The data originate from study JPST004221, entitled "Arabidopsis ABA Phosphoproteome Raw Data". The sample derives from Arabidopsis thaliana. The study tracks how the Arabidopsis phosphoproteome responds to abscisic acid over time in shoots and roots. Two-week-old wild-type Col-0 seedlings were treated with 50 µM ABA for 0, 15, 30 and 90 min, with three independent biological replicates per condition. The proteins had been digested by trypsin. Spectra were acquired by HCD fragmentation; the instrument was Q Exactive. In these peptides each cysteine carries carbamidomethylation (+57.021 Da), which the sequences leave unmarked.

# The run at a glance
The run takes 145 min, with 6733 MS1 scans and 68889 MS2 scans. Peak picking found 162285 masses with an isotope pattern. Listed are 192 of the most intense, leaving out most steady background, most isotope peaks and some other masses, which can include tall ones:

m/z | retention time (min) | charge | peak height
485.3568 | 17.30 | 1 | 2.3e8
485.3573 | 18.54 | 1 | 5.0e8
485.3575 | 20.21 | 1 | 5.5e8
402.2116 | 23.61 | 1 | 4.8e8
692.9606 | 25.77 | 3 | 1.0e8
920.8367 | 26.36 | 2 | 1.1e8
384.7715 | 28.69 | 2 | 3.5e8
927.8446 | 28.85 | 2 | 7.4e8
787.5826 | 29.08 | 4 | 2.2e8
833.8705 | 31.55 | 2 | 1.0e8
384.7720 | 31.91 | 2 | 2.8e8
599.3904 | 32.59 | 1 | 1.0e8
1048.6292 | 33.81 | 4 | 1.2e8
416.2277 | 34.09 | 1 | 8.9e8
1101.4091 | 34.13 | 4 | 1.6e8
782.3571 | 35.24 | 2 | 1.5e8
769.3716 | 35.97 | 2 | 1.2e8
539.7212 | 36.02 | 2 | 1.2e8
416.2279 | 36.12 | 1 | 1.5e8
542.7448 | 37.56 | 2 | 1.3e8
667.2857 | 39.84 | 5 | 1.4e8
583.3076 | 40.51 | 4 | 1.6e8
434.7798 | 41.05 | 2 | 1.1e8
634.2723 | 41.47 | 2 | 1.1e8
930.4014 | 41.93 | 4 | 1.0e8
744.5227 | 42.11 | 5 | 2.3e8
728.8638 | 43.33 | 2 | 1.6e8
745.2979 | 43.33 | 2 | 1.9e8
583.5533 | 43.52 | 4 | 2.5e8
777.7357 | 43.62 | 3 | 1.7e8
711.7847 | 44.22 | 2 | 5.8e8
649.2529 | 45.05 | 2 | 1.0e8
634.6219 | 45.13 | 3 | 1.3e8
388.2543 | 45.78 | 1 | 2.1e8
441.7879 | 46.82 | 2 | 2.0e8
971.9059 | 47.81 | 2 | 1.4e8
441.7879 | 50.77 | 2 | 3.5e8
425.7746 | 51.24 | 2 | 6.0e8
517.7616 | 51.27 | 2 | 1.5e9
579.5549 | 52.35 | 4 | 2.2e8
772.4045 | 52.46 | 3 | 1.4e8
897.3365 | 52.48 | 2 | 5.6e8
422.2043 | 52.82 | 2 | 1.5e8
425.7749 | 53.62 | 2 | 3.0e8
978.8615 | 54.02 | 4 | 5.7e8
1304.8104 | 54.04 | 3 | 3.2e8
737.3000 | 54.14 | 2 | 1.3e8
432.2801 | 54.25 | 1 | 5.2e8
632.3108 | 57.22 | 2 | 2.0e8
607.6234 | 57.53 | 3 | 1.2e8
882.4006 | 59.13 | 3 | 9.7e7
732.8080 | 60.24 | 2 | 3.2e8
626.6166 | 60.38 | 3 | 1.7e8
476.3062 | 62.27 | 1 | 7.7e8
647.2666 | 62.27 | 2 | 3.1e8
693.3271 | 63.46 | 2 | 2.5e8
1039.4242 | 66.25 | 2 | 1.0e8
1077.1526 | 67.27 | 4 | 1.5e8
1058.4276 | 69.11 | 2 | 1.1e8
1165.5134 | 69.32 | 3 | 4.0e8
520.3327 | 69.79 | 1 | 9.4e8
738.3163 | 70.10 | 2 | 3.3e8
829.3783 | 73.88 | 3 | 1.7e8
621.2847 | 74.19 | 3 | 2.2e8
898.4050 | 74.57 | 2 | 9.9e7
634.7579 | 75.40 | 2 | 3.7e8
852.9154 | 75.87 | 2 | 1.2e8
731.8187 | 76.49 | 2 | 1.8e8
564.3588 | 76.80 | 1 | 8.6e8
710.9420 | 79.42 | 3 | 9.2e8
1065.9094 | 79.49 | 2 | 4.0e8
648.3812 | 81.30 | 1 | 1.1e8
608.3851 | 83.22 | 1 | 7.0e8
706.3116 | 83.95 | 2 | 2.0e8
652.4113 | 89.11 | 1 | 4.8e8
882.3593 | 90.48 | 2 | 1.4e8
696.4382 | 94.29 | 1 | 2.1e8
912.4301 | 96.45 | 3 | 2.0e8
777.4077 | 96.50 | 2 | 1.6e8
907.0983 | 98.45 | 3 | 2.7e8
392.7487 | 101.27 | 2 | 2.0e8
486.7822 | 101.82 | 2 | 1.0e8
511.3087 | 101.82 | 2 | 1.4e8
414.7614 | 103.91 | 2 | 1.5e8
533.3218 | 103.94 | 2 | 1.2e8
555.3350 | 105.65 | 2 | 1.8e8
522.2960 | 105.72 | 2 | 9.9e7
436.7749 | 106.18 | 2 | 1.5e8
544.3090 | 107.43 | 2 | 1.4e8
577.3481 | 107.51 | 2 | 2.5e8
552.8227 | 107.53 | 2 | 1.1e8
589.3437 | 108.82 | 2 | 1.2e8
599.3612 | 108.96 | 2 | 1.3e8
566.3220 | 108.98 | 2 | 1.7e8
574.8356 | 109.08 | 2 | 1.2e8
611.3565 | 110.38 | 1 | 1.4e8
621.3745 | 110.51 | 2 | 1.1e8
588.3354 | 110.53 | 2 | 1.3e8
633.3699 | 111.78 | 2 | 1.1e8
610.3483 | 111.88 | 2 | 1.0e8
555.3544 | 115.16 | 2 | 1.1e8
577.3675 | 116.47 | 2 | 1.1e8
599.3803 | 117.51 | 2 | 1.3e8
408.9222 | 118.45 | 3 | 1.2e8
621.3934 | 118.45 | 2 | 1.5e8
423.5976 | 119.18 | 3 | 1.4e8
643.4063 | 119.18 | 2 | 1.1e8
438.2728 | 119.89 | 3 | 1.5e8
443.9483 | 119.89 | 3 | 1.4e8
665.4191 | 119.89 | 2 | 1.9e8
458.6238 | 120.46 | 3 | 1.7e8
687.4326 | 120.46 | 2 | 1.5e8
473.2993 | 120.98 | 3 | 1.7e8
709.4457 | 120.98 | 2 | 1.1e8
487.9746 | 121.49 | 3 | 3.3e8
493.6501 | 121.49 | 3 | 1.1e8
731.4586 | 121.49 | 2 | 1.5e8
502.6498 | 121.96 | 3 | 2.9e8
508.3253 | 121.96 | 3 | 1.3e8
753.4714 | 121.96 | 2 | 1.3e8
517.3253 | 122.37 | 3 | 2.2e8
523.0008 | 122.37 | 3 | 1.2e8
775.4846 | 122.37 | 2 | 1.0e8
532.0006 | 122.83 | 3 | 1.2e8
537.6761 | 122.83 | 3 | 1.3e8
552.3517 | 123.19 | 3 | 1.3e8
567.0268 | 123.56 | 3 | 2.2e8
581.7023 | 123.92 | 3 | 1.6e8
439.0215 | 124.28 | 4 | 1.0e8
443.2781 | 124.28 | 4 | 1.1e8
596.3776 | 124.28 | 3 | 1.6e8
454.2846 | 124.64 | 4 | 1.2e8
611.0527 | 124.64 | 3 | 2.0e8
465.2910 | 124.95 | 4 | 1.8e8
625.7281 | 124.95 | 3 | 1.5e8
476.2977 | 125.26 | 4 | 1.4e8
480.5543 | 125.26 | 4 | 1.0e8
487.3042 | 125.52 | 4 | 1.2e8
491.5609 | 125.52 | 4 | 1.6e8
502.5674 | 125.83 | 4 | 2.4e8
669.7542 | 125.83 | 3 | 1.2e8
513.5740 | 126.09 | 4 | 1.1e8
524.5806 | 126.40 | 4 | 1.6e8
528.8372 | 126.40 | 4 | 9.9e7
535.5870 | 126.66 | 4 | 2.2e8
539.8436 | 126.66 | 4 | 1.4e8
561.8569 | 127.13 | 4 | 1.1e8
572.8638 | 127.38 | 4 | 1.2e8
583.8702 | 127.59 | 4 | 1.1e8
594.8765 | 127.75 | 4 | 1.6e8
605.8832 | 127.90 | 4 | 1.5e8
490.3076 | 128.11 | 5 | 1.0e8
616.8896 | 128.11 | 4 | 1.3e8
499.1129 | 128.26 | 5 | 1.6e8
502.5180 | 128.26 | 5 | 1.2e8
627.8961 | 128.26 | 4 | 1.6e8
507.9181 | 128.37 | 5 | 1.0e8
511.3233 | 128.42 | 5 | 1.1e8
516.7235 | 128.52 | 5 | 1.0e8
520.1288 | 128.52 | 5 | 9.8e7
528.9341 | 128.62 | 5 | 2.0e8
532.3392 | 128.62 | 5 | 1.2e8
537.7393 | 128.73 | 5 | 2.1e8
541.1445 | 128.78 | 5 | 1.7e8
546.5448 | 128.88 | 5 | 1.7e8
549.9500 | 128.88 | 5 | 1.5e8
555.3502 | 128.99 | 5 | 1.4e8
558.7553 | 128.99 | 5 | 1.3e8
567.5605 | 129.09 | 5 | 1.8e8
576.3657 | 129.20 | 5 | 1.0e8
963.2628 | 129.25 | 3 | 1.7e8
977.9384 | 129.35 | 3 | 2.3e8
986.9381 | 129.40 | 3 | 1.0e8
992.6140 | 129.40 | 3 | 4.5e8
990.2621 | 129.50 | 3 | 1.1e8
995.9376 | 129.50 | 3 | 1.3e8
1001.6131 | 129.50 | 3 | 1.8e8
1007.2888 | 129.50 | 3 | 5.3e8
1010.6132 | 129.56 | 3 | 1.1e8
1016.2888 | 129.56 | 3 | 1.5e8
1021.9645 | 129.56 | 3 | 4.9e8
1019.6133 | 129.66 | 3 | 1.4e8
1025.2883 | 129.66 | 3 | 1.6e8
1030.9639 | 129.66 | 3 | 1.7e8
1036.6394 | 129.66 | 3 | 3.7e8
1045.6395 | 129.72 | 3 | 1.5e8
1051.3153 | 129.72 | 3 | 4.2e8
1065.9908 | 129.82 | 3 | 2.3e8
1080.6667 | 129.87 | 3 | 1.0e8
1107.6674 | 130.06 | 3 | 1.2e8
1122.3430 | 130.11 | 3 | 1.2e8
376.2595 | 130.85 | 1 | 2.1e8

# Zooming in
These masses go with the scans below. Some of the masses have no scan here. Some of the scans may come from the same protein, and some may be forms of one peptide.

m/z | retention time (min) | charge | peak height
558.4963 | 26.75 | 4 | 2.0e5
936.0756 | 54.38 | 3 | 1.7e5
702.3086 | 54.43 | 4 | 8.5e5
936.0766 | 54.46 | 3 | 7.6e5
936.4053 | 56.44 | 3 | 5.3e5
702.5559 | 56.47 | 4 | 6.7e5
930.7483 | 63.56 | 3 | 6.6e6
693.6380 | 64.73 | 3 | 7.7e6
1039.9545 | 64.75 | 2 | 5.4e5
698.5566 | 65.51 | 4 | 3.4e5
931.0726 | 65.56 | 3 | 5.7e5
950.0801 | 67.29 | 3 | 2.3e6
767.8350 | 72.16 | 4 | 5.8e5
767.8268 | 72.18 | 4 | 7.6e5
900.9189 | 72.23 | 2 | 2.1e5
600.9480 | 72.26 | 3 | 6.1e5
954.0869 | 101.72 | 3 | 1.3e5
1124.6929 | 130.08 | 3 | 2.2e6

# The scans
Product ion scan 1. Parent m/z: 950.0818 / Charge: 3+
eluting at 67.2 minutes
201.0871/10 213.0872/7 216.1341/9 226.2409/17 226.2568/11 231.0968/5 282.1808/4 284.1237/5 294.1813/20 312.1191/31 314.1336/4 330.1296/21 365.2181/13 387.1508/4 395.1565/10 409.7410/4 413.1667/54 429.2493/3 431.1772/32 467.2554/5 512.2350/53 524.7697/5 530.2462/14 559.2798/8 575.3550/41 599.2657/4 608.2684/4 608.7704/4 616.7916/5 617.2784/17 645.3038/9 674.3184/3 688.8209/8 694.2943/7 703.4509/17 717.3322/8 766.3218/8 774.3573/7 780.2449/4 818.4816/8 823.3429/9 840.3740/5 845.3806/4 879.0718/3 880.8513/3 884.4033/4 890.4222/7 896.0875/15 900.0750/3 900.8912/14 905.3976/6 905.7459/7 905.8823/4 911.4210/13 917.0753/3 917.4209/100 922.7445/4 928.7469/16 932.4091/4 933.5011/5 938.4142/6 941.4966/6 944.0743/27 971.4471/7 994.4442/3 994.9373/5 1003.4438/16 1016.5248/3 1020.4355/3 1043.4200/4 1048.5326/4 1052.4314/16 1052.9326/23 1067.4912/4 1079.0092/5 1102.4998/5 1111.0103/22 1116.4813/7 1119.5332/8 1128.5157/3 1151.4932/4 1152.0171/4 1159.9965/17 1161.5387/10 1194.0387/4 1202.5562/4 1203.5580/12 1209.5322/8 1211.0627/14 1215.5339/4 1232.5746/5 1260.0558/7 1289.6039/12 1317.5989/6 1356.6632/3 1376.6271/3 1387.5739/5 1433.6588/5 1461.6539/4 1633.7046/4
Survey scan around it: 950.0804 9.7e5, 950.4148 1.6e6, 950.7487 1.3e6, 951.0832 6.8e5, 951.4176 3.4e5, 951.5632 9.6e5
Proposed peptide: [Acetyl]-GTETVSKPVM[Oxidation]DNGSGDS[Phospho]DDDKPLAFK (confident)
From: DNA topoisomerase 1 alpha (TOP1A, P30181)
Peak identities:
201.0871 → b(2)+
213.0872 → internal TE-H2O
216.1341 → internal SK
231.0968 → internal TE
282.1808 → internal PLA
294.1813 → y(2)+
312.1191 → b(3)-H2O+
330.1296 → b(3)+
365.2181 → y(3)+
409.7410 → y(7)++
413.1667 → b(4)-H2O+
429.2493 → internal PLAF
431.1772 → b(4)+
467.2554 → y(8)++
512.2350 → b(5)-H2O+
524.7697 → y(9)++
530.2462 → b(5)+
559.2798 → y(10)-H3PO4++
575.3550 → y(5)+
599.2657 → b(6)-H2O+
608.2684 → y(10)++
608.7704 → y(10)++ iso1
616.7916 → y(11)-H3PO4++
617.2784 → b(6)+
645.3038 → y(12)-H3PO4++
688.8209 → y(13)-H3PO4++
694.2943 → y(12)++
703.4509 → y(6)+
717.3322 → y(14)-H3PO4++
766.3218 → y(14)++
774.3573 → y(15)-H3PO4++
818.4816 → y(7)+
823.3429 → y(15)++
840.3740 → y(23)+++
880.8513 → y(16)++
917.0753 → y(25)+++
917.4209 → precursor-H3PO4+++
928.7469 → precursor-CH4SO+++
933.5011 → y(8)+
941.4966 → b(9)+
944.0743 → precursor-H2O+++
1003.4438 → y(19)-H3PO4++
1020.4355 → y(19)-CH4SO++
1043.4200 → y(19)-H2O++
1048.5326 → y(9)+
1052.4314 → y(19)++
1052.9326 → y(19)++ iso1
1067.4912 → y(20)-H3PO4++
1111.0103 → y(21)-H3PO4++
1116.4813 → y(20)++
1151.4932 → y(21)-NH3++
1159.9965 → y(21)++
1203.5580 → b(11)+
1209.5322 → y(22)++
1211.0627 → y(23)-H3PO4++
1215.5339 → y(10)+
1232.5746 → y(11)-H3PO4+
1260.0558 → y(23)++
1289.6039 → y(12)-H3PO4+
1317.5989 → b(12)+
1376.6271 → y(13)-H3PO4+
1387.5739 → y(12)+
1433.6588 → y(14)-H3PO4+
1461.6539 → b(14)+
1633.7046 → b(16)+

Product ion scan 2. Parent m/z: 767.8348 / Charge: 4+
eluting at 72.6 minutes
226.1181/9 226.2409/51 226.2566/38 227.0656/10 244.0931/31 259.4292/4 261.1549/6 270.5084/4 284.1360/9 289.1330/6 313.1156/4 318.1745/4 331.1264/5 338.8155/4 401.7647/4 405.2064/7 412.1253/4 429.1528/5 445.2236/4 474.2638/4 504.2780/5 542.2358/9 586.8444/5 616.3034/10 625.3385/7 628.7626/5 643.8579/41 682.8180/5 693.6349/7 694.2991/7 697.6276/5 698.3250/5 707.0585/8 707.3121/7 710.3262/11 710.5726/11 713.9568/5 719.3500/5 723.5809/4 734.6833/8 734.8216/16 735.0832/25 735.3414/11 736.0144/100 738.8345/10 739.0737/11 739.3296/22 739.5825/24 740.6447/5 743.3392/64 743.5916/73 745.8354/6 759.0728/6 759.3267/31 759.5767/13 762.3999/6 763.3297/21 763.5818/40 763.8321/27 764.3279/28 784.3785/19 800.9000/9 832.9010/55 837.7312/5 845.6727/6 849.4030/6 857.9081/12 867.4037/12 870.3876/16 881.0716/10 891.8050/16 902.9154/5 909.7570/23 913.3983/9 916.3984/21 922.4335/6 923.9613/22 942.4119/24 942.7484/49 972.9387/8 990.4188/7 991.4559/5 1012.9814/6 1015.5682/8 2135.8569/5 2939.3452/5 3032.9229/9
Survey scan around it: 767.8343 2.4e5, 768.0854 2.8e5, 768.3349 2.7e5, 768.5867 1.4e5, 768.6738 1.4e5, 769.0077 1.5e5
Proposed peptide: DQSECKIEHEDS[Phospho]EDDRPLSSILSGNK (probable)
From: DNA topoisomerase 1 alpha (TOP1A, P30181)
Peak identities:
227.0656 → b(2)-NH3+
244.0931 → b(2)+
261.1549 → y(2)+
313.1156 → b(3)-H2O+
318.1745 → y(3)+
331.1264 → b(3)+
405.2064 → y(4)+
628.7626 → b(10)++
643.8579 → y(12)++
693.6349 → y(18)+++
707.0585 → y(24)++++
707.3121 → y(24)++++ iso1
739.0737 → y(25)++++
739.3296 → y(25)++++ iso1
739.5825 → y(25)++++ iso2
743.3392 → precursor-H3PO4++++
743.5916 → precursor-H3PO4++++ iso1
763.3297 → precursor-H2O++++
763.5818 → precursor-NH3++++
763.8321 → precursor-NH3++++ iso1
849.4030 → y(15)++
857.9081 → y(16)-H3PO4++
870.3876 → y(22)+++
891.8050 → b(14)++
913.3983 → y(23)+++
922.4335 → y(17)-H3PO4++
942.4119 → y(24)+++
942.7484 → y(24)+++ iso1
990.4188 → b(8)+
1015.5682 → y(10)+

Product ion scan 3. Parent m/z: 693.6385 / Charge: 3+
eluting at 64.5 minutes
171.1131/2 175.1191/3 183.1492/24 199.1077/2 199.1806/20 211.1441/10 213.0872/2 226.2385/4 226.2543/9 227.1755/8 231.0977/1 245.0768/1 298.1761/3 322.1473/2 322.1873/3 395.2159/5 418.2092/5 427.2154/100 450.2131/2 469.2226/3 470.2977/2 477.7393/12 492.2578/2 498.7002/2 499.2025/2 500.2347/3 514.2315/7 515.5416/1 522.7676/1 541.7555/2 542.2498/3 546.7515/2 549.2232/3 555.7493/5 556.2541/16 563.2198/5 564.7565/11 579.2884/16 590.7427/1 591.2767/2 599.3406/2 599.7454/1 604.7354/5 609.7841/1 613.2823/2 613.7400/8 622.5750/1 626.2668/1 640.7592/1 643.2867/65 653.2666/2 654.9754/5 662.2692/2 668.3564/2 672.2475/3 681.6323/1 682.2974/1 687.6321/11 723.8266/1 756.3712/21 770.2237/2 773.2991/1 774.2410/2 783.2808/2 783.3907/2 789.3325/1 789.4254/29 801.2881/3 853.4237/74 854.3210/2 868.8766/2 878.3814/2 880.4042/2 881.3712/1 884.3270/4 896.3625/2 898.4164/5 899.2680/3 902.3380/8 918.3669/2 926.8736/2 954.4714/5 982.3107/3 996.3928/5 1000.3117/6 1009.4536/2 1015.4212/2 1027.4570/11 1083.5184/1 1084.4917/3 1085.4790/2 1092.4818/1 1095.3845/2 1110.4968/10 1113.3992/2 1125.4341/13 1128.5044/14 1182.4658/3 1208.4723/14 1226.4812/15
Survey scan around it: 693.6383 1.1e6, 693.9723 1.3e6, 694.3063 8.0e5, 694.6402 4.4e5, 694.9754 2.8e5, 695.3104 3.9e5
Proposed peptide: IIKDES[Phospho]DDETPISSM[Oxidation]FR (confident)
From: DNA topoisomerase 1 alpha (TOP1A, P30181)
Peak identities:
171.1131 → internal TP-CO
175.1191 → y(1)+
183.1492 → internal PI-CO
199.1077 → internal TP
199.1806 → a(2)+
211.1441 → internal PI
213.0872 → internal ET-H2O
227.1755 → b(2)+
231.0977 → internal ET
245.0768 → internal DE
298.1761 → internal PIS
322.1473 → y(5)++
322.1873 → y(2)+
395.2159 → y(7)-CH4SO++
418.2092 → y(7)-H2O++
427.2154 → y(7)++
469.2226 → y(3)+
470.2977 → b(4)+
477.7393 → y(8)++
492.2578 → y(4)-CH4SO+
498.7002 → b(8)++
499.2025 → b(8)++ iso1
514.2315 → b(9)-H3PO4++
556.2541 → y(4)+
563.2198 → b(9)++
564.7565 → b(10)-H3PO4++
579.2884 → y(5)-CH4SO+
599.3406 → b(5)+
604.7354 → b(10)-H2O++
613.2823 → b(11)-H3PO4++
613.7400 → b(10)++
643.2867 → y(5)+
653.2666 → b(11)-H2O++
662.2692 → b(11)++
668.3564 → b(6)-H3PO4+
687.6321 → precursor-H2O+++
756.3712 → y(6)+
783.3907 → b(7)-H3PO4+
789.4254 → y(7)-CH4SO+
853.4237 → y(7)+
881.3712 → b(7)+
898.4164 → b(8)-H3PO4+
926.8736 → y(15)++
954.4714 → y(8)+
996.3928 → b(8)+
1027.4570 → b(9)-H3PO4+
1083.5184 → y(9)+
1125.4341 → b(9)+
1128.5044 → b(10)-H3PO4+
1208.4723 → b(10)-H2O+
1226.4812 → b(10)+

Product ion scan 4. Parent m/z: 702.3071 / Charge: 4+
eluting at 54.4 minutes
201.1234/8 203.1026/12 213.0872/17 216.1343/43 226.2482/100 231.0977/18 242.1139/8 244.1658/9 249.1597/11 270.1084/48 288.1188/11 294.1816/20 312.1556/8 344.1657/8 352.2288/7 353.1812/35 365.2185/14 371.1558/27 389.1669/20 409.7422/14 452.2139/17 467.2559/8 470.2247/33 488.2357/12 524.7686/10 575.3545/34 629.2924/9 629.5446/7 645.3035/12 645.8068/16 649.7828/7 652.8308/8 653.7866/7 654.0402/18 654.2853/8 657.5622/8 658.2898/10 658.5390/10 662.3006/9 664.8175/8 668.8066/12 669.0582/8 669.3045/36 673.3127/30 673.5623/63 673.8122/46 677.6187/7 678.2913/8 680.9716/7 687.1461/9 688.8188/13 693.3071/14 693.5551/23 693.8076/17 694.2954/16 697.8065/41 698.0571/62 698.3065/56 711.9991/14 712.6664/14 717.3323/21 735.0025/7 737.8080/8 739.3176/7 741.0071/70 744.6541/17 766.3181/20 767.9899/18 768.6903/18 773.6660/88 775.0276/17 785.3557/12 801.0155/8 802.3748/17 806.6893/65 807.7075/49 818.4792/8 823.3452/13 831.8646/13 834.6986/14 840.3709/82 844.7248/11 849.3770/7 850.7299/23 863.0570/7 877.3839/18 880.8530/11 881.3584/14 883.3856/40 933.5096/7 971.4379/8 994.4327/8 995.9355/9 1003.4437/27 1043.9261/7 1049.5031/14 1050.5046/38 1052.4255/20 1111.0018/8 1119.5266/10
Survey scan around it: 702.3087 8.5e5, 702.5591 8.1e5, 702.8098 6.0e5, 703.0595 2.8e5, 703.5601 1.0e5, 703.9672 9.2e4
Against scan 1, this peptide measures about 42.02 Da lighter. Shared peaks include that scan's y(8)++, y(9)++, y(12)++, y(14)++, y(15)++, y(16)++, y(19)++ and y(23)+++.
Proposed peptide: GTETVSKPVM[Oxidation]DNGSGDS[Phospho]DDDKPLAFK (probable)
From: DNA topoisomerase 1 alpha (TOP1A, P30181)
Peak identities:
201.1234 → internal TV
203.1026 → internal TE-CO
213.0872 → internal TE-H2O
216.1343 → internal SK
231.0977 → internal TE
270.1084 → b(3)-H2O+
288.1188 → b(3)+
294.1816 → y(2)+
344.1657 → internal PVM[Oxidation]
352.2288 → y(6)++
365.2185 → y(3)+
371.1558 → b(4)-H2O+
389.1669 → b(4)+
409.7422 → y(7)++
467.2559 → y(8)++
470.2247 → b(5)-H2O+
488.2357 → b(5)+
524.7686 → y(9)++
575.3545 → y(5)+
629.2924 → b(12)-H2O++
645.3035 → y(12)-H3PO4++
645.8068 → y(12)-H3PO4++ iso1
658.2898 → b(13)-NH3++
688.8188 → y(13)-H3PO4++
694.2954 → y(12)++
697.8065 → precursor-H2O++++
698.0571 → precursor-NH3++++
698.3065 → precursor-NH3++++ iso1
717.3323 → y(14)-H3PO4++
737.8080 → y(13)++
744.6541 → y(20)+++
766.3181 → y(14)++
773.6660 → y(21)+++
806.6893 → y(22)+++
818.4792 → y(7)+
823.3452 → y(15)++
831.8646 → y(16)-H3PO4++
840.3709 → y(23)+++
880.8530 → y(16)++
881.3584 → y(16)++ iso1
883.3856 → y(24)+++
933.5096 → y(8)+
1003.4437 → y(19)-H3PO4++
1043.9261 → y(19)-NH3++
1052.4255 → y(19)++
1111.0018 → y(21)-H3PO4++

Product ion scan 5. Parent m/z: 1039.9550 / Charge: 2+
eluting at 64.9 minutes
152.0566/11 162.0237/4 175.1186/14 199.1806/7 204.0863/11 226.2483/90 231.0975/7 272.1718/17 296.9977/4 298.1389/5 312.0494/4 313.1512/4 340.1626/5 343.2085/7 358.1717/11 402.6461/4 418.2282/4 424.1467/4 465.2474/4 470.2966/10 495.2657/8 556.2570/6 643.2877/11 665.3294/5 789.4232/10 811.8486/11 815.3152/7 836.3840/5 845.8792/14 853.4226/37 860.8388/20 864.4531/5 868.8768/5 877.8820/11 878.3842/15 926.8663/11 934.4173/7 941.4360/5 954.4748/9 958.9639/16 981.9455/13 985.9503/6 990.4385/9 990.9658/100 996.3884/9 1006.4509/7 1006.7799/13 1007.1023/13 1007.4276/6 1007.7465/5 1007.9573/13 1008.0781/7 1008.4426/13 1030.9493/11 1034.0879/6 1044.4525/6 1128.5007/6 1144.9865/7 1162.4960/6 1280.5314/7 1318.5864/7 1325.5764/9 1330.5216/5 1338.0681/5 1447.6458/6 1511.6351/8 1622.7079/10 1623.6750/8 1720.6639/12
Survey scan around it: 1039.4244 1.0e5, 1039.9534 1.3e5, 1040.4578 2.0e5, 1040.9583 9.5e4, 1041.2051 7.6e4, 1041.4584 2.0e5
Same neutral mass as scan 3, in a different charge state and at about the same time. Recurring here: that scan's b(4)+, b(8)+, y(1)+, y(4)+, y(5)+, y(7)+, y(8)+ and y(15)++.
Proposed peptide: IIKDES[Phospho]DDETPISSM[Oxidation]FR (probable)
From: DNA topoisomerase 1 alpha (TOP1A, P30181)
Peak identities:
175.1186 → y(1)+
199.1806 → a(2)+
470.2966 → b(4)+
556.2570 → y(4)+
643.2877 → y(5)+
789.4232 → y(7)-CH4SO+
853.4226 → y(7)+
877.8820 → y(15)-H3PO4++
878.3842 → y(15)-H3PO4++ iso1
926.8663 → y(15)++
934.4173 → y(16)-H3PO4++
954.4748 → y(8)+
990.9658 → precursor-H3PO4++
996.3884 → b(8)+
1007.9573 → precursor-CH4SO++
1030.9493 → precursor-H2O++
1128.5007 → b(10)-H3PO4+
1511.6351 → y(13)-H3PO4+

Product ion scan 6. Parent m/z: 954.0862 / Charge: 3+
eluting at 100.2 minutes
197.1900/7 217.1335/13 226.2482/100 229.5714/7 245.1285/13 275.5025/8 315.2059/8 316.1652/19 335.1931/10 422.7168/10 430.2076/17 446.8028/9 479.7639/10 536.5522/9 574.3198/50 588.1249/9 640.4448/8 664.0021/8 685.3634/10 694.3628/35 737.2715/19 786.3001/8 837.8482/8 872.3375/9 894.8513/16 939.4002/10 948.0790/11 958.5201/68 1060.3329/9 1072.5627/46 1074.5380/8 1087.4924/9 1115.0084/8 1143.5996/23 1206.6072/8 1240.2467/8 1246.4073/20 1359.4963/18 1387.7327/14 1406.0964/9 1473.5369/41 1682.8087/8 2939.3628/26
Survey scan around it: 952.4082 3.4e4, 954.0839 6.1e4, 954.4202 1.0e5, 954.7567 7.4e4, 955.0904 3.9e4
Proposed peptide: Y[Phospho]QSHSFDDGEINPFANPTSVPAATSK (likely)
From: Secretory carrier-associated membrane protein 1 (SCAMP1, Q9SKT3), if the peptide is right
Peak identities:
217.1335 → internal PF-CO
245.1285 → internal PF
316.1652 → internal PFA
335.1931 → y(3)+
430.2076 → internal NPFA
479.7639 → y(10)++
574.3198 → y(6)+
685.3634 → y(14)-H2O++
694.3628 → y(14)++
737.2715 → b(12)++
894.8513 → b(15)++
948.0790 → precursor-H2O+++
958.5201 → y(10)+
1060.3329 → b(8)+
1072.5627 → y(11)+
1143.5996 → y(12)+
1246.4073 → b(10)+
1359.4963 → b(11)+
1387.7327 → y(14)+
1473.5369 → b(12)+

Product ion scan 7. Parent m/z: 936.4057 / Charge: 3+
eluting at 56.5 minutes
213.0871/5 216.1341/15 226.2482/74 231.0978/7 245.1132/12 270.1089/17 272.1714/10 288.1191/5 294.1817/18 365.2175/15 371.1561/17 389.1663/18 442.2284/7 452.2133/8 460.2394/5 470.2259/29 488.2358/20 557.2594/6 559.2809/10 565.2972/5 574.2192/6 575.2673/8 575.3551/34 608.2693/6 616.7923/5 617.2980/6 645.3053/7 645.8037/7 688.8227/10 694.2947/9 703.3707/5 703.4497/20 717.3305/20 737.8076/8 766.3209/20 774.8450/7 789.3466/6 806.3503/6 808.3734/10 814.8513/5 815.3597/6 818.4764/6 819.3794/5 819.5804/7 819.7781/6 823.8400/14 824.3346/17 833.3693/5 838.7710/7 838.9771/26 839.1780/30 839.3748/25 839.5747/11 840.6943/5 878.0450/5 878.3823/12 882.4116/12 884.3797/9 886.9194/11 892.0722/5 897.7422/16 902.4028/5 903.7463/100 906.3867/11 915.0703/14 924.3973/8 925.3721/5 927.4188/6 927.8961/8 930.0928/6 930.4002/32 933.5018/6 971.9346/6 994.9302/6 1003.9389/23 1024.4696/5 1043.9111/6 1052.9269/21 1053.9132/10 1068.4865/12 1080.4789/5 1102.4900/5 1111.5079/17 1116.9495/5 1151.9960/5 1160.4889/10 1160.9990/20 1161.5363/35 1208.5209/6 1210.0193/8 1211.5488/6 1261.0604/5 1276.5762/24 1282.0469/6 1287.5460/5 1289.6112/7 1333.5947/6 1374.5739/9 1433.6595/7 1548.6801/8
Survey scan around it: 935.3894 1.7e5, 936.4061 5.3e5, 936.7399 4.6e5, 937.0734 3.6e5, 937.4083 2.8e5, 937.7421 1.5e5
Relative to scan 4, this peptide measures about 1.00 Da heavier. The peaks in common include scan 4's y(2)+, y(3)+, y(5)+, y(7)+, y(8)+, y(12)++, y(13)++ and y(14)++. Moved by the same mass, divided by the ion's charge: scan 4's y(15)++ to 823.8400, y(19)++ to 1052.9269, y(23)+++ to 840.6943.
Proposed peptide: GTETVSKPVM[Oxidation]DN[Deamidated]GSGDS[Phospho]DDDKPLAFK (probable)
From: DNA topoisomerase 1 alpha (TOP1A, P30181)
Peak identities:
213.0871 → internal TE-H2O
216.1341 → internal SK
231.0978 → internal TE
270.1089 → b(3)-H2O+
288.1191 → b(3)+
294.1817 → y(2)+
365.2175 → y(3)+
371.1561 → b(4)-H2O+
389.1663 → b(4)+
460.2394 → a(5)+
470.2259 → b(5)-H2O+
488.2358 → b(5)+
557.2594 → b(6)-H2O+
559.2809 → y(10)-H3PO4++
574.2192 → internal PVM[Oxidation]DN[Deamidated]
575.2673 → b(6)+
575.3551 → y(5)+
608.2693 → y(10)++
616.7923 → y(11)-H3PO4++
617.2980 → y(11)-H3PO4++ iso1
645.3053 → y(12)-H3PO4++
645.8037 → y(12)-H3PO4++ iso1
688.8227 → y(13)-H3PO4++
694.2947 → y(12)++
703.3707 → b(7)+
703.4497 → y(6)+
717.3305 → y(14)-H3PO4++
737.8076 → y(13)++
766.3209 → y(14)++
774.8450 → y(15)-H3PO4++
818.4764 → y(7)+
823.8400 → y(15)++
824.3346 → y(15)++ iso1
840.6943 → y(23)+++
903.7463 → precursor-H3PO4+++
915.0703 → precursor-CH4SO+++
930.4002 → precursor-H2O+++
933.5018 → y(8)+
1003.9389 → y(19)-H3PO4++
1043.9111 → y(19)-H2O++
1052.9269 → y(19)++
1111.5079 → y(21)-H3PO4++
1160.4889 → y(21)++
1160.9990 → y(21)++ iso1
1161.5363 → b(11)+
1208.5209 → b(24)-H3PO4++
1210.0193 → y(22)++
1211.5488 → y(23)-H3PO4++
1276.5762 → b(12)+
1289.6112 → y(12)-H3PO4+
1333.5947 → b(13)+
1433.6595 → y(14)-H3PO4+
1548.6801 → y(15)-H3PO4+

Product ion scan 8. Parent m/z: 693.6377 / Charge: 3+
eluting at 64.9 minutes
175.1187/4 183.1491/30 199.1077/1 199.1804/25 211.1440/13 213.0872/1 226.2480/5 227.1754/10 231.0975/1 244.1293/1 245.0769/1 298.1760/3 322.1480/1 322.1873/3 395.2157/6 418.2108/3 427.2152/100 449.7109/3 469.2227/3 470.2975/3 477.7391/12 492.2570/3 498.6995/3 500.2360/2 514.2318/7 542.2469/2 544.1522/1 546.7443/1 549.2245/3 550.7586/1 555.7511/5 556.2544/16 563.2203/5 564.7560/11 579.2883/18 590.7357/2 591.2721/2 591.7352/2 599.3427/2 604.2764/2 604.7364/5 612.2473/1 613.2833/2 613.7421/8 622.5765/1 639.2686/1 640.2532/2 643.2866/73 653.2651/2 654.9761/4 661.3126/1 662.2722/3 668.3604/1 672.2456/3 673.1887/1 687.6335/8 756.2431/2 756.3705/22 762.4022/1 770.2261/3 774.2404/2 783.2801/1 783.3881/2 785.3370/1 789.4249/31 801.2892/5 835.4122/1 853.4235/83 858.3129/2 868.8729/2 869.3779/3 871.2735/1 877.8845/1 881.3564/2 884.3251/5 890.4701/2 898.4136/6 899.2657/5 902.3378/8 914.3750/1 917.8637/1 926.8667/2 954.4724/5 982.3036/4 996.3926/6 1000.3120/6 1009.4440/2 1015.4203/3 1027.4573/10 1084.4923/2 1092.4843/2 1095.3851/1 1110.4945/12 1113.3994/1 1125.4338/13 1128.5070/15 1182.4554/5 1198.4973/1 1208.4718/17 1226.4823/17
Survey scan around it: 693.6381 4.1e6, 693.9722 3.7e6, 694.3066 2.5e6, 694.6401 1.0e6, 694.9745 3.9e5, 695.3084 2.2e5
The same precursor as scan 3 and at about the same time. The peaks in common include scan 3's y(5)+, y(5)++, y(6)+, y(7)+, y(7)++, y(8)+, y(8)++ and y(15)++.
Proposed peptide: IIKDES[Phospho]DDETPISSM[Oxidation]FR (confident)
From: DNA topoisomerase 1 alpha (TOP1A, P30181)
Peak identities:
175.1187 → y(1)+
183.1491 → internal PI-CO
199.1077 → internal TP
199.1804 → a(2)+
211.1440 → internal PI
213.0872 → internal ET-H2O
227.1754 → b(2)+
231.0975 → internal ET
244.1293 → internal KD
245.0769 → internal DE
298.1760 → internal PIS
322.1480 → y(5)++
322.1873 → y(2)+
395.2157 → y(7)-CH4SO++
418.2108 → y(7)-H2O++
427.2152 → y(7)++
449.7109 → b(8)-H3PO4++
469.2227 → y(3)+
470.2975 → b(4)+
477.7391 → y(8)++
492.2570 → y(4)-CH4SO+
498.6995 → b(8)++
514.2318 → b(9)-H3PO4++
556.2544 → y(4)+
563.2203 → b(9)++
564.7560 → b(10)-H3PO4++
579.2883 → y(5)-CH4SO+
599.3427 → b(5)+
604.7364 → b(10)-H2O++
613.2833 → b(11)-H3PO4++
613.7421 → b(10)++
643.2866 → y(5)+
653.2651 → b(11)-H2O++
662.2722 → b(11)++
668.3604 → b(6)-H3PO4+
687.6335 → precursor-H2O+++
756.3705 → y(6)+
783.3881 → b(7)-H3PO4+
789.4249 → y(7)-CH4SO+
835.4122 → y(7)-H2O+
853.4235 → y(7)+
877.8845 → y(15)-H3PO4++
881.3564 → b(7)+
890.4701 → y(8)-CH4SO+
898.4136 → b(8)-H3PO4+
917.8637 → y(15)-H2O++
926.8667 → y(15)++
954.4724 → y(8)+
996.3926 → b(8)+
1027.4573 → b(9)-H3PO4+
1125.4338 → b(9)+
1128.5070 → b(10)-H3PO4+
1208.4718 → b(10)-H2O+
1226.4823 → b(10)+

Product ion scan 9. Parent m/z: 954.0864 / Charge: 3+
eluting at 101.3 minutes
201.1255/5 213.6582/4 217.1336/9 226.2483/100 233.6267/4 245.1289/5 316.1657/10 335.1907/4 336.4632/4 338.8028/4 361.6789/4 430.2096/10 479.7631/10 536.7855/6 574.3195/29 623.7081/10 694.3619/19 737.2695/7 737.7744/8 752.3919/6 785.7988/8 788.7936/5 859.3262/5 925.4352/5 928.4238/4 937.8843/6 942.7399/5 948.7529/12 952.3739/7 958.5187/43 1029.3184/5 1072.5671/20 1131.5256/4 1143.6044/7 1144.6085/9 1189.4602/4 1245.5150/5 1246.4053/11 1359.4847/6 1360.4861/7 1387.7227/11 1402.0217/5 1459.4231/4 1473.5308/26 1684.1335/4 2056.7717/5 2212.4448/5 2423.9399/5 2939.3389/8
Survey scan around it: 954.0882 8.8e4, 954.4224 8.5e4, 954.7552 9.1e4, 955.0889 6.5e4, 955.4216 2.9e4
Proposed peptide: Y[Phospho]QSHSFDDGEINPFANPTSVPAATSK (likely); YQSHS[Phospho]FDDGEINPFANPTSVPAATSK (unlikely); YQS[Phospho]HSFDDGEINPFANPTSVPAATSK (unlikely)
From: Secretory carrier-associated membrane protein 1 (SCAMP1, Q9SKT3)
Peak identities (top candidate):
217.1336 → internal PF-CO
245.1289 → internal PF
316.1657 → internal PFA
335.1907 → y(3)+
430.2096 → internal NPFA
479.7631 → y(10)++
536.7855 → y(11)++
574.3195 → y(6)+
623.7081 → b(10)++
694.3619 → y(14)++
737.2695 → b(12)++
737.7744 → b(12)++ iso1
785.7988 → b(13)++
859.3262 → b(14)++
958.5187 → y(10)+
1072.5671 → y(11)+
1143.6044 → y(12)+
1144.6085 → y(12)+ iso1
1246.4053 → b(10)+
1359.4847 → b(11)+
1360.4861 → b(11)+ iso1
1387.7227 → y(14)+
1473.5308 → b(12)+

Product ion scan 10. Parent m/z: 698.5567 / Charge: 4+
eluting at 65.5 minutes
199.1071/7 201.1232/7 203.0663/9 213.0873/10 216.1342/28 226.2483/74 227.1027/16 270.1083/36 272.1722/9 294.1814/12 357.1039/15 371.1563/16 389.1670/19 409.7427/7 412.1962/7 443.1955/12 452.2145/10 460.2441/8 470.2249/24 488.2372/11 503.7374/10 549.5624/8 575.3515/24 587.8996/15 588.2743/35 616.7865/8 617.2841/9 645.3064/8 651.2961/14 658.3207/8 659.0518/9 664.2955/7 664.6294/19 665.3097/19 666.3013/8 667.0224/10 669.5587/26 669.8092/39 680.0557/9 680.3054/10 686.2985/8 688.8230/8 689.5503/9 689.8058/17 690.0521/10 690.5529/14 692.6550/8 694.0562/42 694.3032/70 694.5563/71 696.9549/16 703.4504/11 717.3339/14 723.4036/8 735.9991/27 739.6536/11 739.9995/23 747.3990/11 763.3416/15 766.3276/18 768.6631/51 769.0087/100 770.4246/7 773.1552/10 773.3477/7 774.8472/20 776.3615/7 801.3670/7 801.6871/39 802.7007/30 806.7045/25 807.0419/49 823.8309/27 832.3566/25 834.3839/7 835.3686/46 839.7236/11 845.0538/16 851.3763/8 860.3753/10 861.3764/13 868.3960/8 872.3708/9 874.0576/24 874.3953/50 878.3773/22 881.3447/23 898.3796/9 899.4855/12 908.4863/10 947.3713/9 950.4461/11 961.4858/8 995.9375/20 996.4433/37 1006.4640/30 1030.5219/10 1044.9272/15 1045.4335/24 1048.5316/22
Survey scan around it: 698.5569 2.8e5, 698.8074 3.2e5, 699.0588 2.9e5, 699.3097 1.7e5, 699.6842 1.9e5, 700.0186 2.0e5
Relative to scan 7, the neutral mass is about 16.00 Da lighter. Recurring here: that scan's b(4)+, b(5)+, y(2)+, y(5)+, y(6)+ and y(15)++. Shifted by that mass, divided by the ion's charge: that scan's y(19)++ to 1044.9272, y(23)+++ to 835.3686.
Proposed peptide: GTETVSKPVMDN[Deamidated]GSGDS[Phospho]DDDKPLAFK (probable)
From: DNA topoisomerase 1 alpha (TOP1A, P30181)
Peak identities:
270.1083 → b(3)-H2O+
294.1814 → y(2)+
371.1563 → b(4)-H2O+
389.1670 → b(4)+
409.7427 → y(7)++
443.1955 → internal PVMD
460.2441 → a(5)+
470.2249 → b(5)-H2O+
488.2372 → b(5)+
549.5624 → y(15)+++
575.3515 → y(5)+
587.8996 → y(16)+++
645.3064 → y(12)-H3PO4++
688.8230 → y(13)-H3PO4++
694.0562 → precursor-H2O++++
694.3032 → precursor-H2O++++ iso1
694.5563 → precursor-H2O++++ iso2
696.9549 → y(19)+++
703.4504 → y(6)+
717.3339 → y(14)-H3PO4++
739.6536 → y(20)+++
768.6631 → y(21)+++
774.8472 → y(15)-H3PO4++
801.6871 → y(22)+++
823.8309 → y(15)++
832.3566 → y(16)-H3PO4++
835.3686 → y(23)+++
878.3773 → y(24)+++
881.3447 → y(16)++
899.4855 → b(9)+
995.9375 → y(19)-H3PO4++
996.4433 → y(19)-H3PO4++ iso1
1030.5219 → b(10)+
1044.9272 → y(19)++
1045.4335 → y(19)++ iso1
1048.5316 → y(9)+

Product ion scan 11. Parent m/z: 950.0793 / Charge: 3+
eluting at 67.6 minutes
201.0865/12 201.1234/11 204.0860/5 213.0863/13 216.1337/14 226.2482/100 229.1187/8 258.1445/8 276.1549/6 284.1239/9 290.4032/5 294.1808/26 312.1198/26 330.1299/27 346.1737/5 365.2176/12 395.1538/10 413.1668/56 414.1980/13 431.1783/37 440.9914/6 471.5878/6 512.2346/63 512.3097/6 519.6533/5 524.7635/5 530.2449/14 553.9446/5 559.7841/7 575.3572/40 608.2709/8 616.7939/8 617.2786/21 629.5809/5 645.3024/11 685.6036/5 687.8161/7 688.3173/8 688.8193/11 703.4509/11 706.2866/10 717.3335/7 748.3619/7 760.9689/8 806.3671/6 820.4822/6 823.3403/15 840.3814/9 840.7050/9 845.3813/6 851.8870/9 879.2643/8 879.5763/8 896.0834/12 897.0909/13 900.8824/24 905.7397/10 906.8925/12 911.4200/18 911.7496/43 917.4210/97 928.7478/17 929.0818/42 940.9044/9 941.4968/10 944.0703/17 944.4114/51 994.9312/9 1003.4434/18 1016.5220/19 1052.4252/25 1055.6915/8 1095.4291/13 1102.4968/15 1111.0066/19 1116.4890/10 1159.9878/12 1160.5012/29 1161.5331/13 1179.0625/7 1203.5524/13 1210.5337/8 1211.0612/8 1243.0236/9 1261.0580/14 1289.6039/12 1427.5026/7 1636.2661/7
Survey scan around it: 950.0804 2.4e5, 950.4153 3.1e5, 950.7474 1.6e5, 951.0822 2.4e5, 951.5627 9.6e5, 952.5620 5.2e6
The same precursor as scan 1 and at about the same time. Shared peaks include scan 1's y(5)+, y(6)+, y(9)++, y(10)++, y(15)++, y(19)++, y(20)++ and y(21)++.
Proposed peptide: [Acetyl]-GTETVSKPVM[Oxidation]DNGSGDS[Phospho]DDDKPLAFK (confident)
From: DNA topoisomerase 1 alpha (TOP1A, P30181)
Peak identities:
201.0865 → b(2)+
201.1234 → internal TV
216.1337 → internal SK
294.1808 → y(2)+
312.1198 → b(3)-H2O+
330.1299 → b(3)+
365.2176 → y(3)+
413.1668 → b(4)-H2O+
431.1783 → b(4)+
512.2346 → b(5)-H2O+
524.7635 → y(9)++
530.2449 → b(5)+
575.3572 → y(5)+
608.2709 → y(10)++
616.7939 → y(11)-H3PO4++
617.2786 → b(6)+
645.3024 → y(12)-H3PO4++
687.8161 → b(13)++
688.3173 → b(13)++ iso1
688.8193 → y(13)-H3PO4++
703.4509 → y(6)+
717.3335 → y(14)-H3PO4++
823.3403 → y(15)++
917.4210 → precursor-H3PO4+++
928.7478 → precursor-CH4SO+++
929.0818 → precursor-CH4SO+++ iso1
941.4968 → b(9)+
944.0703 → precursor-H2O+++
944.4114 → precursor-NH3+++
1003.4434 → y(19)-H3PO4++
1052.4252 → y(19)++
1111.0066 → y(21)-H3PO4++
1116.4890 → y(20)++
1159.9878 → y(21)++
1203.5524 → b(11)+
1211.0612 → y(23)-H3PO4++
1289.6039 → y(12)-H3PO4+

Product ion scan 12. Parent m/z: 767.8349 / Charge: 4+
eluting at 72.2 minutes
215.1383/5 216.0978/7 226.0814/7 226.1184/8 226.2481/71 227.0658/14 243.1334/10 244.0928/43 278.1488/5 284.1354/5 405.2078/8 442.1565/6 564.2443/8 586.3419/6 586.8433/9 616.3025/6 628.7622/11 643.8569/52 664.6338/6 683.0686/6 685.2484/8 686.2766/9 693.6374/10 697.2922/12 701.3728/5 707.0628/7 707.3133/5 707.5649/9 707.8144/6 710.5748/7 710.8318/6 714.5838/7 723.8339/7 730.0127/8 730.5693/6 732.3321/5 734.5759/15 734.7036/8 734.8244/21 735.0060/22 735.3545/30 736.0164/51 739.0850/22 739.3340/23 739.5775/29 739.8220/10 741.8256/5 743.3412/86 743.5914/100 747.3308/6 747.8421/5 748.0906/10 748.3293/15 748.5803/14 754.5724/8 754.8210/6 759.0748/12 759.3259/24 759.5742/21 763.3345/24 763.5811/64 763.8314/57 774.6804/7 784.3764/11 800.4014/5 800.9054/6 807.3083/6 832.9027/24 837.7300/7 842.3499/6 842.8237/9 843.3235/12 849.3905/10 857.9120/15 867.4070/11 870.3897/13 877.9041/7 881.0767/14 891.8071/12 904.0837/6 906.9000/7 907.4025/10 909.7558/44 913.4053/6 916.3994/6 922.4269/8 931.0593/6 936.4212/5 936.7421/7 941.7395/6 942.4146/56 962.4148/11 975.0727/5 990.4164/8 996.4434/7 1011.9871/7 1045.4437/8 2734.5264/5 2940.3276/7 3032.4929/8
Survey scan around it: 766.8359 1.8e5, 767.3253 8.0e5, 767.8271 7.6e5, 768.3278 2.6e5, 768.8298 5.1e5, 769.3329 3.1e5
The same precursor as scan 2 and at about the same time. Shared peaks include that scan's y(4)+, y(12)++, y(15)++, y(18)+++, y(22)+++, y(23)+++, y(24)+++ and y(24)++++.
Proposed peptide: DQSECKIEHEDS[Phospho]EDDRPLSSILSGNK (confident)
From: DNA topoisomerase 1 alpha (TOP1A, P30181)
Peak identities:
216.0978 → a(2)+
226.0814 → b(2)-H2O+
227.0658 → b(2)-NH3+
244.0928 → b(2)+
405.2078 → y(4)+
442.1565 → b(4)-H2O+
564.2443 → b(9)++
586.3419 → y(11)++
628.7622 → b(10)++
643.8569 → y(12)++
685.2484 → b(16)+++
686.2766 → b(11)++
693.6374 → y(18)+++
701.3728 → y(13)++
707.0628 → y(24)++++
707.3133 → y(24)++++ iso1
707.5649 → y(24)++++ iso2
707.8144 → y(24)++++ iso3
743.3412 → precursor-H3PO4++++
743.5914 → precursor-H3PO4++++ iso1
763.3345 → precursor-H2O++++
763.5811 → precursor-NH3++++
763.8314 → precursor-NH3++++ iso1
800.4014 → y(15)-H3PO4++
800.9054 → y(15)-H3PO4++ iso1
842.8237 → b(14)-H3PO4++
843.3235 → b(14)-H3PO4++ iso1
849.3905 → y(15)++
857.9120 → y(16)-H3PO4++
870.3897 → y(22)+++
891.8071 → b(14)++
906.9000 → y(16)++
907.4025 → y(16)++ iso1
913.4053 → y(23)+++
922.4269 → y(17)-H3PO4++
942.4146 → y(24)+++
962.4148 → y(17)-H2O++
990.4164 → b(8)+

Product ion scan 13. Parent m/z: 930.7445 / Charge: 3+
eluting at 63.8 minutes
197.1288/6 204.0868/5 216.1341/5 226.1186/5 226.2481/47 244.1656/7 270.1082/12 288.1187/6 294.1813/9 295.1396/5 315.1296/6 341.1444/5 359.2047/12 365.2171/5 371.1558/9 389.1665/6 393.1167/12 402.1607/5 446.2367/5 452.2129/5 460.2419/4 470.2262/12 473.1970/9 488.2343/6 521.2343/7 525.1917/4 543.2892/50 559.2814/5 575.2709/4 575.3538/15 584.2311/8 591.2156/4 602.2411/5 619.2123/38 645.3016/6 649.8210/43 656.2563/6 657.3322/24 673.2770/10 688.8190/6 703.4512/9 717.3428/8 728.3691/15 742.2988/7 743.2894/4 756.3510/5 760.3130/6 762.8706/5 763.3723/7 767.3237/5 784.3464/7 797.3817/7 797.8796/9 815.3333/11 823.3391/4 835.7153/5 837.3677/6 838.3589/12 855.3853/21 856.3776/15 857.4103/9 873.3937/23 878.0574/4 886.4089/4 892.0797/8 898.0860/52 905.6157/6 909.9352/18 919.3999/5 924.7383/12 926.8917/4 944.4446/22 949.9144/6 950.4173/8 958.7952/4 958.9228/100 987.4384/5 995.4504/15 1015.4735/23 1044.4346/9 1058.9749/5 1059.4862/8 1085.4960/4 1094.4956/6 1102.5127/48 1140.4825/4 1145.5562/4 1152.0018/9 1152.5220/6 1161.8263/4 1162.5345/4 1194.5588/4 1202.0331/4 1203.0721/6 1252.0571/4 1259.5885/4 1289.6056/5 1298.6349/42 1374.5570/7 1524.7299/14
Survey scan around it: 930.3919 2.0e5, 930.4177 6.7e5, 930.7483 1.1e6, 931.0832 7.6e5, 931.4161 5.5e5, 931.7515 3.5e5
Compared with scan 10, this peptide measures about 0.99 Da lighter. Shared peaks include that scan's b(4)+, b(5)+, y(2)+, y(5)+ and y(6)+. Shifted by that mass, divided by the ion's charge: that scan's y(15)++ to 823.3391, y(19)++ to 1044.4346, y(24)+++ to 878.0574.
Proposed peptide: GTETVSKPVMDNGSGDS[Phospho]DDDKPLAFK (confident)
From: DNA topoisomerase 1 alpha (TOP1A, P30181)
Peak identities:
270.1082 → b(3)-H2O+
288.1187 → b(3)+
294.1813 → y(2)+
365.2171 → y(3)+
371.1558 → b(4)-H2O+
389.1665 → b(4)+
460.2419 → a(5)+
470.2262 → b(5)-H2O+
488.2343 → b(5)+
559.2814 → y(10)-H3PO4++
575.2709 → b(6)+
575.3538 → y(5)+
645.3016 → y(12)-H3PO4++
688.8190 → y(13)-H3PO4++
703.4512 → y(6)+
823.3391 → y(15)++
878.0574 → y(24)+++
898.0860 → precursor-H3PO4+++
924.7383 → precursor-H2O+++
995.4504 → y(19)-H3PO4++
1044.4346 → y(19)++
1059.4862 → y(20)-H3PO4++
1145.5562 → b(11)+
1152.0018 → y(21)++
1203.0721 → y(23)-H3PO4++
1252.0571 → y(23)++
1259.5885 → b(12)+
1289.6056 → y(12)-H3PO4+
Looks chimeric with: EASANEASLPQS[Phospho]PEPVSASEANPSPSR (3+), giving y(3)+ 359.2047, y(4)+ 446.2367, b(5)+ 473.1970, y(5)+ 543.2892, b(6)+ 602.2411, y(6)+ 657.3322, b(7)+ 673.2770, y(7)+ 728.3691, b(8)+ 760.3130, y(8)+ 857.4103, b(9)+ 873.3937, y(9)+ 944.4446, y(10)+ 1015.4735, y(11)+ 1102.5127, y(13)+ 1298.6349, y(15)+ 1524.7299

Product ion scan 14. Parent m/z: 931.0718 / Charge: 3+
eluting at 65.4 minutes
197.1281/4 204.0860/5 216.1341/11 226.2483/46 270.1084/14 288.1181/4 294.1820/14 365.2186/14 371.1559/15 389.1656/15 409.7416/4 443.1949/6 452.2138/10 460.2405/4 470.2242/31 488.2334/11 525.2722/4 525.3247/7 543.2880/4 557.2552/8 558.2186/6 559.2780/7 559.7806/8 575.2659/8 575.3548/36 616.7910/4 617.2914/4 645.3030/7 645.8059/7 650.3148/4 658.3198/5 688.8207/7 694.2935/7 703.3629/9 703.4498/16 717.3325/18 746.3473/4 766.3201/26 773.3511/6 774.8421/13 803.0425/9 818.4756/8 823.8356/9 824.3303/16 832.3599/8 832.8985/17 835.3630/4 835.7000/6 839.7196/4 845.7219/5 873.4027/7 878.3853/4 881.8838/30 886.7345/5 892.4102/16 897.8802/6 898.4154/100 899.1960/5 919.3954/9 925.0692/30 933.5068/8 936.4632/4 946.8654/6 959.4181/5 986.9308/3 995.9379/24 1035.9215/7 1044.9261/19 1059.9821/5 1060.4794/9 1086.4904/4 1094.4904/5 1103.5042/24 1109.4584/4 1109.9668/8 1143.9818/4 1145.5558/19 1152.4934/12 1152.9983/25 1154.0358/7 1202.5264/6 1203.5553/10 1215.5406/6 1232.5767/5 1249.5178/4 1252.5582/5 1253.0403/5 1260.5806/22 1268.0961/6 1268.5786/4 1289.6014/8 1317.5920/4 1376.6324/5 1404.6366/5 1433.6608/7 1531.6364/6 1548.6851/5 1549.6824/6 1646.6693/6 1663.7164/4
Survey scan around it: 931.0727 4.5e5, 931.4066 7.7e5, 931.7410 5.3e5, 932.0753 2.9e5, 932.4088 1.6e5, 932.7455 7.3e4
The same neutral mass as scan 10, at another charge and at about the same time. Recurring here: that scan's y(2)+, y(5)+, y(6)+, y(7)++, y(15)++, y(19)++, y(23)+++ and y(24)+++.
Proposed peptide: GTETVSKPVMDN[Deamidated]GSGDS[Phospho]DDDKPLAFK (probable)
From: DNA topoisomerase 1 alpha (TOP1A, P30181)
Peak identities:
197.1281 → internal PV
216.1341 → internal SK
270.1084 → b(3)-H2O+
288.1181 → b(3)+
294.1820 → y(2)+
365.2186 → y(3)+
371.1559 → b(4)-H2O+
389.1656 → b(4)+
409.7416 → y(7)++
443.1949 → internal PVMD
460.2405 → a(5)+
470.2242 → b(5)-H2O+
488.2334 → b(5)+
557.2552 → b(6)-H2O+
559.2780 → y(10)-H3PO4++
559.7806 → y(10)-H3PO4++ iso1
575.2659 → b(6)+
575.3548 → y(5)+
616.7910 → y(11)-H3PO4++
617.2914 → y(11)-H3PO4++ iso1
645.3030 → y(12)-H3PO4++
645.8059 → y(12)-H3PO4++ iso1
688.8207 → y(13)-H3PO4++
694.2935 → y(12)++
703.3629 → b(7)+
703.4498 → y(6)+
717.3325 → y(14)-H3PO4++
766.3201 → y(14)++
774.8421 → y(15)-H3PO4++
818.4756 → y(7)+
823.8356 → y(15)++
824.3303 → y(15)++ iso1
832.3599 → y(16)-H3PO4++
835.3630 → y(23)+++
835.7000 → y(23)+++ iso1
878.3853 → y(24)+++
897.8802 → y(17)-H3PO4++
898.4154 → precursor-H3PO4+++
925.0692 → precursor-H2O+++
933.5068 → y(8)+
946.8654 → y(17)++
995.9379 → y(19)-H3PO4++
1035.9215 → y(19)-H2O++
1044.9261 → y(19)++
1059.9821 → y(20)-H3PO4++
1060.4794 → y(20)-H3PO4++ iso1
1103.5042 → y(21)-H3PO4++
1143.9818 → y(21)-NH3++
1145.5558 → b(11)+
1152.4934 → y(21)++
1152.9983 → y(21)++ iso1
1203.5553 → y(23)-H3PO4++
1215.5406 → y(10)+
1232.5767 → y(11)-H3PO4+
1249.5178 → b(24)++
1252.5582 → y(23)++
1260.5806 → b(12)+
1268.0961 → y(24)-H3PO4++
1289.6014 → y(12)-H3PO4+
1317.5920 → b(13)+
1376.6324 → y(13)-H3PO4+
1404.6366 → b(14)+
1433.6608 → y(14)-H3PO4+
1531.6364 → y(14)+
1548.6851 → y(15)-H3PO4+
1549.6824 → y(15)-H3PO4+ iso1
1646.6693 → y(15)+
1663.7164 → y(16)-H3PO4+

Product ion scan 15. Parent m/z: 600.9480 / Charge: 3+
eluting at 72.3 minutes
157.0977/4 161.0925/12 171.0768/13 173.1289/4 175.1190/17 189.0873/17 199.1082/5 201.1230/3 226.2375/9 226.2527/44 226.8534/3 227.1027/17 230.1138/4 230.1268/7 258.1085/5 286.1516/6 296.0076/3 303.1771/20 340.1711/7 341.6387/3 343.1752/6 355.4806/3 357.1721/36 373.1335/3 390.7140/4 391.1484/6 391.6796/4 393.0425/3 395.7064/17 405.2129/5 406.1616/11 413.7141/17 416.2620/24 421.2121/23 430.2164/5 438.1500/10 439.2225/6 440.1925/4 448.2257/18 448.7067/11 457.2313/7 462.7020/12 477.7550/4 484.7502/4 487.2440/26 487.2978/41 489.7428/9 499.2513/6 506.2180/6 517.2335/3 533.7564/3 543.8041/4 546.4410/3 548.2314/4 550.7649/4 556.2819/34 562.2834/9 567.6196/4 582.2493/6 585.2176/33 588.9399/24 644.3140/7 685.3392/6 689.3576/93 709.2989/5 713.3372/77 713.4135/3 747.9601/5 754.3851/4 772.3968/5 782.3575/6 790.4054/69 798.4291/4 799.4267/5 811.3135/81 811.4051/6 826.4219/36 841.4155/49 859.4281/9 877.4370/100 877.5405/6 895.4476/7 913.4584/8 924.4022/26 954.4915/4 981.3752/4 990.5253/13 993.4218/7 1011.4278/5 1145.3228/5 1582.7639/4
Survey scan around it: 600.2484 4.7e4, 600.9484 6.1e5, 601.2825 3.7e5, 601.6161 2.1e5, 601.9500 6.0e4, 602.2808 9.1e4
Proposed peptide: S[Phospho]NRFPEISTSDALQR (confident)
From: RING-H2 finger protein ATL46 (ATL46, Q9FL07)
Peak identities:
161.0925 → internal ST-CO
171.0768 → internal ST-H2O
173.1289 → internal IS-CO
175.1190 → y(1)+
189.0873 → internal ST
199.1082 → internal PE-CO
201.1230 → internal IS
227.1027 → internal PE
286.1516 → y(2)-NH3+
303.1771 → y(2)+
340.1711 → b(3)-H3PO4+
341.6387 → b(5)++
357.1721 → b(6)-H3PO4++
391.1484 → internal STSD
395.7064 → y(7)++
406.1616 → b(6)++
413.7141 → b(7)-H3PO4++
416.2620 → y(3)+
430.2164 → y(8)-H2O++
438.1500 → b(3)+
439.2225 → y(8)++
457.2313 → b(8)-H3PO4++
462.7020 → b(7)++
487.2440 → b(4)-H3PO4+
487.2978 → y(4)+
506.2180 → b(8)++
548.2314 → b(9)-NH3++
585.2176 → b(4)+
689.3576 → y(6)+
713.3372 → b(6)-H3PO4+
772.3968 → y(7)-H2O+
790.4054 → y(7)+
811.3135 → b(6)+
826.4219 → b(7)-H3PO4+
859.4281 → y(8)-H2O+
877.4370 → y(8)+
913.4584 → b(8)-H3PO4+
924.4022 → b(7)+
990.5253 → y(9)+
993.4218 → b(8)-H2O+
1011.4278 → b(8)+

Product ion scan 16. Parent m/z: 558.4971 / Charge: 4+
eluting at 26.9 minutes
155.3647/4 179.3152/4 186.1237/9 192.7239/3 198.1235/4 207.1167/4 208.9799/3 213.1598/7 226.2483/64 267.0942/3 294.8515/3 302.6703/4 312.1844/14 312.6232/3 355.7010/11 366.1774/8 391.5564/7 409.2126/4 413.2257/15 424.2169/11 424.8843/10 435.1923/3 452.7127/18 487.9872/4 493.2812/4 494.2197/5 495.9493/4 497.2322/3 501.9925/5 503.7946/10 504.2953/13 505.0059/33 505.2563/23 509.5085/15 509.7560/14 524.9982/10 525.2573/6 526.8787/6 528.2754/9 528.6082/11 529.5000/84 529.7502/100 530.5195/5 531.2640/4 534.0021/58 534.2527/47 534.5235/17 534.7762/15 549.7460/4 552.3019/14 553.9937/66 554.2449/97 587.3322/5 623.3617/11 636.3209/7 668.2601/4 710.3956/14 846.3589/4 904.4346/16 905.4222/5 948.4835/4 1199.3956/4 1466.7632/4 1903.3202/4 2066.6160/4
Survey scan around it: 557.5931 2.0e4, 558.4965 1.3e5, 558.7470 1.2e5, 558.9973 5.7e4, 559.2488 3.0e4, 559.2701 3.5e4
Proposed peptide: no peptide assigned

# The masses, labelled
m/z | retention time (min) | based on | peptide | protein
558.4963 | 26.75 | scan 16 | unknown | -
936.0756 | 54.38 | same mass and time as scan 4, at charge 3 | GTETVSKPVM[Oxidation]DNGSGDS[Phospho]DDDKPLAFK | TOP1A
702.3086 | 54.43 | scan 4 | GTETVSKPVM[Oxidation]DNGSGDS[Phospho]DDDKPLAFK | TOP1A
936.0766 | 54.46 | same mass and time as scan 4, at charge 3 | GTETVSKPVM[Oxidation]DNGSGDS[Phospho]DDDKPLAFK | TOP1A
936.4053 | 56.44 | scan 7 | GTETVSKPVM[Oxidation]DN[Deamidated]GSGDS[Phospho]DDDKPLAFK | TOP1A
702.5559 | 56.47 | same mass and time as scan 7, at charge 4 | GTETVSKPVM[Oxidation]DN[Deamidated]GSGDS[Phospho]DDDKPLAFK | TOP1A
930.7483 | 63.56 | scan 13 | GTETVSKPVMDNGSGDS[Phospho]DDDKPLAFK | TOP1A
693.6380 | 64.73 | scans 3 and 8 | IIKDES[Phospho]DDETPISSM[Oxidation]FR | TOP1A
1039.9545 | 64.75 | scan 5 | IIKDES[Phospho]DDETPISSM[Oxidation]FR | TOP1A
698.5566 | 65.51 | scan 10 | GTETVSKPVMDN[Deamidated]GSGDS[Phospho]DDDKPLAFK | TOP1A
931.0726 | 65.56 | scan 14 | GTETVSKPVMDN[Deamidated]GSGDS[Phospho]DDDKPLAFK | TOP1A
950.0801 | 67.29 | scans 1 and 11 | [Acetyl]-GTETVSKPVM[Oxidation]DNGSGDS[Phospho]DDDKPLAFK | TOP1A
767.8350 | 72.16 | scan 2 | DQSECKIEHEDS[Phospho]EDDRPLSSILSGNK | TOP1A
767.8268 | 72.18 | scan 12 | DQSECKIEHEDS[Phospho]EDDRPLSSILSGNK | TOP1A
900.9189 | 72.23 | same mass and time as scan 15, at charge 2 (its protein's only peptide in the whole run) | S[Phospho]NRFPEISTSDALQR | ATL46 (rests on one peptide)
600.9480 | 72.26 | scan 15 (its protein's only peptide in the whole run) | S[Phospho]NRFPEISTSDALQR | ATL46 (rests on one peptide)
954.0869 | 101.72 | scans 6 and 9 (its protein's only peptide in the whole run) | Y[Phospho]QSHSFDDGEINPFANPTSVPAATSK (uncertain) | SCAMP1, if the peptide is right (rests on one peptide)
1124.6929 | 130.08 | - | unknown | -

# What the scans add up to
- Scans 1, 2, 3, 4, 5, 7, 8, 10, 11, 12, 13 and 14: 3 peptides of DNA topoisomerase 1 alpha (TOP1A, P30181). These scans cover residues 2-27, 111-136 and 165-181 of its 916 residues.